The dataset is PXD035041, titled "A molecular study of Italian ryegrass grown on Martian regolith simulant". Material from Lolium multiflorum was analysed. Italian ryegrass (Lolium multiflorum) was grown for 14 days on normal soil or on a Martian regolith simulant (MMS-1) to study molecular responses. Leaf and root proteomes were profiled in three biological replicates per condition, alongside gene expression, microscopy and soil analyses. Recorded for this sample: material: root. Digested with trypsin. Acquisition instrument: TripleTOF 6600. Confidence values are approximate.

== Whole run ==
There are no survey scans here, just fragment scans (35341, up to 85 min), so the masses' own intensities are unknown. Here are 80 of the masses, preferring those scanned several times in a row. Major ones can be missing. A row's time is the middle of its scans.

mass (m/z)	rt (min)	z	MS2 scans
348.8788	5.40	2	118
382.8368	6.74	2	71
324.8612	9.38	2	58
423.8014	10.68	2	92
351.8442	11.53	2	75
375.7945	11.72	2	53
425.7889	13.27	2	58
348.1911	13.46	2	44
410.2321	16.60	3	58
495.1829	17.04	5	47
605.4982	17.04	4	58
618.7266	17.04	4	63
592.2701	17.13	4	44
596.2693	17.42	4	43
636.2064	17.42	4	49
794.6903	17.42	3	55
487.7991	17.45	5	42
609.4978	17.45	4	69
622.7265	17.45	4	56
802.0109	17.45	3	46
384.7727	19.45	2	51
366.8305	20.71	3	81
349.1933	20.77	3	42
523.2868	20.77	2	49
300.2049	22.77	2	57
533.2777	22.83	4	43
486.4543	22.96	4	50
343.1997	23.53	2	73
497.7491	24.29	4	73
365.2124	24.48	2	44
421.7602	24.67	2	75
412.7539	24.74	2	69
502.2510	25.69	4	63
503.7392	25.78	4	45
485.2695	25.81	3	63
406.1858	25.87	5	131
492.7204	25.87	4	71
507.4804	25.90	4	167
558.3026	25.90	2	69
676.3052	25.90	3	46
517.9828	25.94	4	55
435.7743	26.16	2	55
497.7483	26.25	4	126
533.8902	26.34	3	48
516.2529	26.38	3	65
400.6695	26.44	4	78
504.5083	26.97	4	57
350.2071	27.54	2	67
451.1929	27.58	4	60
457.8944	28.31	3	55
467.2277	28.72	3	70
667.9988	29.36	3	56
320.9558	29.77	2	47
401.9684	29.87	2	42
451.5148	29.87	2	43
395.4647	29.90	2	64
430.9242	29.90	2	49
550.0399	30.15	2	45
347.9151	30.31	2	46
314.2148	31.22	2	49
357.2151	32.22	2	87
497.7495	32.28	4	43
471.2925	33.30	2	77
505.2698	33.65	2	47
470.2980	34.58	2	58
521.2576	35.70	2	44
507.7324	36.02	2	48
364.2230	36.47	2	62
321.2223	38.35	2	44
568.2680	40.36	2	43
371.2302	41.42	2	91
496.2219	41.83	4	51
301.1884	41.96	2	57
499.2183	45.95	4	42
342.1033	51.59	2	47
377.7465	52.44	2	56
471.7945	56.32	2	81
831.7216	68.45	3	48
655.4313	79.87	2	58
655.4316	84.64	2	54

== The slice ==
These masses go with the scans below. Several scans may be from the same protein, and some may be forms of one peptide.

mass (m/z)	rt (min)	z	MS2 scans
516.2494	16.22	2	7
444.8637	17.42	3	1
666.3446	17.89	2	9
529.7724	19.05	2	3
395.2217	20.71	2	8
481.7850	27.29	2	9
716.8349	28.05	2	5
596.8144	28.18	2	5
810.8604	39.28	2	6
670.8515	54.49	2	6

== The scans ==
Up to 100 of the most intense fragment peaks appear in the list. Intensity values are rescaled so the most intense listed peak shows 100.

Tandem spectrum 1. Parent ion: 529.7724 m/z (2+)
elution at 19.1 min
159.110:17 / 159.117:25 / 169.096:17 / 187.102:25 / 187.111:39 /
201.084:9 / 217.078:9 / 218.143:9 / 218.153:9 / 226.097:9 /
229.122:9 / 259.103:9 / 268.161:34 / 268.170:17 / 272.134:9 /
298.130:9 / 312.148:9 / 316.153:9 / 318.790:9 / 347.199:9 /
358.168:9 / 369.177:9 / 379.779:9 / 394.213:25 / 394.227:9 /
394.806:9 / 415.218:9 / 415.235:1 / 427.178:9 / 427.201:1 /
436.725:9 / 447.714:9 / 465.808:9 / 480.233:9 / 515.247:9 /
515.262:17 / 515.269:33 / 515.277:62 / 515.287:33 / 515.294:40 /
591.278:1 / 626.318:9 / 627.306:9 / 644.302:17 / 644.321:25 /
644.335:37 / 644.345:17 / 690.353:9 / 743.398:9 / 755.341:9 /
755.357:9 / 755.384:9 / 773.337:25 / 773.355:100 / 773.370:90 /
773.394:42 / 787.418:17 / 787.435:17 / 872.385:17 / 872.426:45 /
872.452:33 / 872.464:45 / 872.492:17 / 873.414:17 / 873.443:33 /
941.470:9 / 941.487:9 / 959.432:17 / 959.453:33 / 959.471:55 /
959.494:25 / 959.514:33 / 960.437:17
Shortlist:
  VSVEEPAEAK (99%)
Annotation: 159.110 is a2+ | 169.096 is b2-H2O+ | 187.111 is b2+ | 218.153 is y2+ | 268.170 is b3-H2O+ | 316.153 is internal SVE | 347.199 is y3+ | 358.168 is internal VEE | 369.177 is internal PAEA | 415.218 is b4+ | 427.178 is internal EEPA | 436.725 is y8++ | 480.233 is y9++ | 515.287 is y5+ | 626.318 is y6-H2O+ | 627.306 is y6-NH3+ | 644.321 is y6+ | 755.357 is y7-H2O+ | 773.370 is y7+ | 872.426 is y8+ | 941.470 is y9-H2O+ | 959.471 is y9+

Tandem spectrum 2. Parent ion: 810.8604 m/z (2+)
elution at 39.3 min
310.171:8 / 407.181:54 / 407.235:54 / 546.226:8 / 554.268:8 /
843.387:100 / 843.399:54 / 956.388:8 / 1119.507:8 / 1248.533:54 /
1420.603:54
Shortlist:
  ISGDEM(+31.99)LSDSFPYK (40%)
Annotation: 310.171 is y2+ | 407.235 is y3+ | 843.387 is y7+ | 1119.507 is y9+ | 1248.533 is y10+ | 1420.603 is y12+

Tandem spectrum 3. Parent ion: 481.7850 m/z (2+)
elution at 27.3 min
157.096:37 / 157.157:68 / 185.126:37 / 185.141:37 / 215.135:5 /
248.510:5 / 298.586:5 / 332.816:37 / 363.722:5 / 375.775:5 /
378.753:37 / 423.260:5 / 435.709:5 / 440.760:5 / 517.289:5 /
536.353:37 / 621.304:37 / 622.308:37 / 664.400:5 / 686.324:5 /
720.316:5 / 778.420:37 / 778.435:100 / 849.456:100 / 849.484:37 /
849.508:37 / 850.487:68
Shortlist:
  LANQLYLK (90%)
Annotation: 185.126 is b2+ | 423.260 is y3+ | 536.353 is y4+ | 664.400 is y5+ | 686.324 is b6-NH3+ | 778.435 is y6+ | 849.484 is y7+

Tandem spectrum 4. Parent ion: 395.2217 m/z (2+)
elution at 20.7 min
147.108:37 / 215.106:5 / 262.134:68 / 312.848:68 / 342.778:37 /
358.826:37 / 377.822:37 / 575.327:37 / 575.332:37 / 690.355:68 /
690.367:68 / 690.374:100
Shortlist:
  VDSLIDK (99%)
Annotation: 147.108 is y1+ | 215.106 is b2+ | 262.134 is y2+ | 575.332 is y5+ | 690.367 is y6+

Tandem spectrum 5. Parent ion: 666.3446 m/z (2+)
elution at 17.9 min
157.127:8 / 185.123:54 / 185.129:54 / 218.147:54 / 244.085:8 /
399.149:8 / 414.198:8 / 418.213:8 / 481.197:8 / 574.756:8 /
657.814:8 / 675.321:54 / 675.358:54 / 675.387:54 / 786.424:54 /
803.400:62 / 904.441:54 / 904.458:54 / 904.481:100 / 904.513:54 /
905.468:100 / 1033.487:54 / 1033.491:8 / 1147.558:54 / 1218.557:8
Shortlist:
  LANETQGTVEAAK (99%)
Annotation: 157.127 is a2+ | 185.129 is b2+ | 218.147 is y2+ | 244.085 is internal NE | 418.213 is y4+ | 657.814 is p-NH3++ | 675.358 is y7+ | 786.424 is y8-NH3+ | 803.400 is y8+ | 904.481 is y9+ | 1033.491 is y10+ | 1147.558 is y11+ | 1218.557 is y12+

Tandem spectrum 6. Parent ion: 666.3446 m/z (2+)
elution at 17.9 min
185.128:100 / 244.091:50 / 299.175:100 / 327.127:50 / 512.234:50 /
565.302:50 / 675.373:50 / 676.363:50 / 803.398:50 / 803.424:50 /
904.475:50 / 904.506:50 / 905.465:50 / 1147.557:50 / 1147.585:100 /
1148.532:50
Same precursor as scan 5 and at about the same time. Recurring here: that scan's b2+, y7+, y9+ and y11+.
Shortlist:
  LANETQGTVEAAK (90%)
Annotation: 185.128 is b2+ | 244.091 is internal NE | 299.175 is b3+ | 512.234 is b5-NH3+ | 675.373 is y7+ | 803.424 is y8+ | 904.475 is y9+ | 905.465 is y9+ isotope | 1147.557 is y11+

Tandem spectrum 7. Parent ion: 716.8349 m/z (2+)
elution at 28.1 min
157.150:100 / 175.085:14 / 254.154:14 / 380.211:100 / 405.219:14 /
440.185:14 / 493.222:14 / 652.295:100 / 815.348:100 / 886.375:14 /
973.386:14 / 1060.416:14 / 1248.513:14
Shortlist:
  AISTSSAYDDQFK (90%)
Annotation: 254.154 is b3-H2O+ | 405.219 is y3-NH3+ | 652.295 is y5+ | 815.348 is y6+ | 886.375 is y7+ | 973.386 is y8+ | 1060.416 is y9+ | 1248.513 is y11+

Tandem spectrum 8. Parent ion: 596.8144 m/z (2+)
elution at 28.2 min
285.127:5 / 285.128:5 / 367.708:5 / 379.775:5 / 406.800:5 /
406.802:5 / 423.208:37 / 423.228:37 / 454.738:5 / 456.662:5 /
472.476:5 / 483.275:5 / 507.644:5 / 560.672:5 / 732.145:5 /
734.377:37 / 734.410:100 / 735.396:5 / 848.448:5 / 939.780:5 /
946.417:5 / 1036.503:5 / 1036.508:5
Shortlist:
  GVTSNPTIFEK (90%)
Annotation: 367.708 is y6++ | 423.228 is y3+ | 734.410 is y6+ | 848.448 is y7+ | 1036.508 is y9+

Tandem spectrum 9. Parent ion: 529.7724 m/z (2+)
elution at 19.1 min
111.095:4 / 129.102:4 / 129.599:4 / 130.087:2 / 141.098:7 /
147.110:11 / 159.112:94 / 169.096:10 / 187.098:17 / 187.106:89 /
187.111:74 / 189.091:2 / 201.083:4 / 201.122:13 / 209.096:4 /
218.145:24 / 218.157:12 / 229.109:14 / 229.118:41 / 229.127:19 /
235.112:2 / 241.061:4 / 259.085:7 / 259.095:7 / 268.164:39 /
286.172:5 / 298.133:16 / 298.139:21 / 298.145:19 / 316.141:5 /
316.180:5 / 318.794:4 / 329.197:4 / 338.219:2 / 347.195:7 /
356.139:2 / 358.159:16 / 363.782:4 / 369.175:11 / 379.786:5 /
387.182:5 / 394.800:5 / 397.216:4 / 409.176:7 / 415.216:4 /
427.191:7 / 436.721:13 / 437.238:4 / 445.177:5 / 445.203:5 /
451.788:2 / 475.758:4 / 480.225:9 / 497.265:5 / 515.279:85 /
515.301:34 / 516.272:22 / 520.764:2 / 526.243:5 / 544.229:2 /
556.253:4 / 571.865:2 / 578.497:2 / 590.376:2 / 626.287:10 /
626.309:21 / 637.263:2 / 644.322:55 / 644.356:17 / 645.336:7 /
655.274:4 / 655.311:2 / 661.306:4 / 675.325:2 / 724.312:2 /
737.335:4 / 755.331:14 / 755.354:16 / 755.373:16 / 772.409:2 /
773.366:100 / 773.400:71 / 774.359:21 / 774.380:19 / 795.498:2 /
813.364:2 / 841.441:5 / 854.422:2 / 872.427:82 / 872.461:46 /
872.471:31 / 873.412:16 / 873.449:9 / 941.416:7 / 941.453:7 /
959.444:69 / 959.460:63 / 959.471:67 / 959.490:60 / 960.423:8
The same precursor as scan 1 and at about the same time. Recurring here: scan 1's y3+, y5+, y6+, y7+, y8+, y8++, y9+ and y9++.
Shortlist:
  VSVEEPAEAK (99%)
Annotation: 129.102 is y1-H2O+ | 130.087 is y1-NH3+ | 147.110 is y1+ | 159.112 is a2+ | 169.096 is b2-H2O+ | 187.106 is b2+ | 201.083 is internal AE | 201.122 is y2-NH3+ | 218.145 is y2+ | 229.118 is internal VE | 259.095 is internal EE | 268.164 is b3-H2O+ | 286.172 is b3+ | 298.139 is internal EPA | 347.195 is y3+ | 356.139 is internal EEP | 358.159 is internal VEE | 369.175 is internal PAEA | 387.182 is y7++ | 397.216 is b4-H2O+ | 415.216 is b4+ | 436.721 is y8++ | 480.225 is y9++ | 497.265 is y5-H2O+ | 515.279 is y5+ | 520.764 is p-H2O++ | 526.243 is b5-H2O+ | 626.309 is y6-H2O+ | 644.322 is y6+ | 645.336 is y6+ isotope | 755.354 is y7-H2O+ | 773.366 is y7+ | 774.359 is y7+ isotope | 774.380 is y7+ isotope | 854.422 is y8-H2O+ | 872.427 is y8+ | 941.453 is y9-H2O+ | 959.471 is y9+

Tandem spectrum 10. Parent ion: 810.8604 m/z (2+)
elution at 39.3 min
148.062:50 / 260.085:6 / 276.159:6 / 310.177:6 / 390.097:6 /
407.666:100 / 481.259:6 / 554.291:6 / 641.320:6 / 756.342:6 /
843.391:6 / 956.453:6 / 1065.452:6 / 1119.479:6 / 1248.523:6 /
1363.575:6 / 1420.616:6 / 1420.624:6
Shortlist:
  ISGDEM(+31.99)LSDSFPYK (90%)
Annotation: 260.085 is internal SGD | 310.177 is y2+ | 554.291 is y4+ | 641.320 is y5+ | 756.342 is y6+ | 843.391 is y7+ | 956.453 is y8+ | 1119.479 is y9+ | 1248.523 is y10+ | 1363.575 is y11+ | 1420.616 is y12+

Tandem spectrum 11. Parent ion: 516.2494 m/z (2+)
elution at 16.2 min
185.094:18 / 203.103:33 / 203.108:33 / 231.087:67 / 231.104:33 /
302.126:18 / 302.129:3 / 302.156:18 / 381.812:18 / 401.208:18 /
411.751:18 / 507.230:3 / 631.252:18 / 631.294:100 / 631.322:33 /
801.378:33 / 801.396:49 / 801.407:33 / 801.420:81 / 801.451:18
Shortlist:
  TEAVPEEEK (90%)
Annotation: 203.103 is a2+ | 231.104 is b2+ | 302.129 is b3+ | 401.208 is b4+ | 507.230 is p-H2O++ | 631.294 is y5+ | 801.396 is y7+

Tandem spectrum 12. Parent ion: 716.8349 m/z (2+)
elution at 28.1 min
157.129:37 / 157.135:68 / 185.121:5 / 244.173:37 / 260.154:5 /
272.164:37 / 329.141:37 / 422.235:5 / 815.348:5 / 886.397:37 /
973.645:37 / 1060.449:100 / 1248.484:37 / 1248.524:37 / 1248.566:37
Shortlist:
  AISTSSAYDDQFK (99%)
Annotation: 157.135 is a2+ | 422.235 is y3+ | 815.348 is y6+ | 886.397 is y7+ | 1060.449 is y9+ | 1248.524 is y11+

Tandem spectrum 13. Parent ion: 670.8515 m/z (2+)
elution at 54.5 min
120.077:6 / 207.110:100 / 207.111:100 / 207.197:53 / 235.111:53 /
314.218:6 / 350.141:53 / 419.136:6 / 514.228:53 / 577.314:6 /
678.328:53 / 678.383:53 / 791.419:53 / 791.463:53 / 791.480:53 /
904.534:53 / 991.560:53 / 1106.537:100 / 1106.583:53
Shortlist:
  SFDSLLTSLTEK (99%)
Annotation: 207.111 is a2+ | 235.111 is b2+ | 350.141 is b3+ | 577.314 is y5+ | 678.383 is y6+ | 791.463 is y7+ | 904.534 is y8+ | 991.560 is y9+ | 1106.583 is y10+

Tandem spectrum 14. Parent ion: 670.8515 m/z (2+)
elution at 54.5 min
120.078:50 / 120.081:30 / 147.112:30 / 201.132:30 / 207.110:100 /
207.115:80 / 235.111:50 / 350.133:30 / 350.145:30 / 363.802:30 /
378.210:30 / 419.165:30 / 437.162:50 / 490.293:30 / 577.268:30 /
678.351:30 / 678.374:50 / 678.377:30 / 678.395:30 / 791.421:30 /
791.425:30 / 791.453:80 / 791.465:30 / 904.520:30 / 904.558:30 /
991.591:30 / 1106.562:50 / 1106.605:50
The same precursor as scan 13 and at about the same time. Recurring here: scan 13's b2+, b3+, y6+, y7+, y8+ and y10+.
Shortlist:
  SFDSLLTSLTEK (99%)
Annotation: 120.081 is F immonium | 147.112 is y1+ | 207.115 is a2+ | 235.111 is b2+ | 350.133 is b3+ | 419.165 is b4-H2O+ | 437.162 is b4+ | 490.293 is y4+ | 678.374 is y6+ | 791.453 is y7+ | 904.520 is y8+ | 991.591 is y9+ | 1106.605 is y10+

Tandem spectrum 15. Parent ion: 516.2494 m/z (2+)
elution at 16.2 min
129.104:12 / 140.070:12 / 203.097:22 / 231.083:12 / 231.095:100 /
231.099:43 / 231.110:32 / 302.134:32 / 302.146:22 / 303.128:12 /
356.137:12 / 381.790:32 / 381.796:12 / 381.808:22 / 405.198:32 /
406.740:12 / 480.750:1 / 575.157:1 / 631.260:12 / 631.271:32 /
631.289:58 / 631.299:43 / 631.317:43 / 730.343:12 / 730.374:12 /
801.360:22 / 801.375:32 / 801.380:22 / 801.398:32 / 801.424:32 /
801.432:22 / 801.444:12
Same precursor as scan 11 and at about the same time. The peaks in common include that scan's b2+, b3+, y5+ and y7+.
Shortlist:
  TEAVPEEEK (99%)
Annotation: 129.104 is y1-H2O+ | 203.097 is a2+ | 231.099 is b2+ | 302.134 is b3+ | 405.198 is y3+ | 631.289 is y5+ | 730.374 is y6+ | 801.398 is y7+

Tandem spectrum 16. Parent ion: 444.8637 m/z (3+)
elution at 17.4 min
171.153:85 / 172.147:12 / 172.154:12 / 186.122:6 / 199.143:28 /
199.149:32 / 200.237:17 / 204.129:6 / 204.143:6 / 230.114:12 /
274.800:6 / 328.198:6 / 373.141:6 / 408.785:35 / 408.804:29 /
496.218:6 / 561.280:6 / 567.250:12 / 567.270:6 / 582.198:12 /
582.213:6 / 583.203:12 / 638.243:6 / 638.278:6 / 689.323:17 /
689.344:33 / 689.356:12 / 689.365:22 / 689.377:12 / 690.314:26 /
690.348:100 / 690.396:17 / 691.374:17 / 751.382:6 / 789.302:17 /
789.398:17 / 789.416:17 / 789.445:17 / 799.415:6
Shortlist:
  HDEAELAAGM(+31.99)EK (40%)
Annotation: 496.218 is y4+ | 567.250 is y5+ | 582.213 is b5+ | 638.278 is y6+ | 751.382 is y7+

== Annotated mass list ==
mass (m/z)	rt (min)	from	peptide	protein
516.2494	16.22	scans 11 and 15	TEAVPEEEK	Ubiquitin-like protease family profile domain-containing protein (A0AAD8PIG7)
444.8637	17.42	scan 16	HDEAELAAGM(+31.99)EK (only a guess)	Ubiquitin-like protease family profile domain-containing protein (A0AAD8PIG7), if the peptide is right
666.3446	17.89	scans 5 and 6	LANETQGTVEAAK	Transaldolase (A0AAD8T3L0)
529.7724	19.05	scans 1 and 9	VSVEEPAEAK	Ubiquitin-like protease family profile domain-containing protein (A0AAD8PIG7)
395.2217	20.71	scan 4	VDSLIDK	Transaldolase (A0AAD8T3L0)
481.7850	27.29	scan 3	LANQLYLK	Transaldolase (A0AAD8T3L0)
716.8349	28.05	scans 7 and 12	AISTSSAYDDQFK	Transaldolase (A0AAD8T3L0)
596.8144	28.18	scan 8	GVTSNPTIFEK	Transaldolase (A0AAD8T3L0)
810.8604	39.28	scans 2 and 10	ISGDEM(+31.99)LSDSFPYK	TCTP domain-containing protein (A0AAD8WB84)
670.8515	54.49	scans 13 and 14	SFDSLLTSLTEK	Transaldolase (A0AAD8T3L0)

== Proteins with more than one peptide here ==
- Scans 1, 9, 11 and 15: 2 peptides of Ubiquitin-like protease family profile domain-containing protein (QYE76_018875, A0AAD8PIG7). These scans cover residues 671-680 and 784-792 of its 891 residues. Scan 16 may belong here too.
- Scans 3, 4, 5, 6, 7, 8, 12, 13 and 14: 6 peptides of Transaldolase (QYE76_057546, A0AAD8T3L0). These scans cover residues 102-125, 175-187, 266-272, 296-303 and 410-421 of its 437 residues.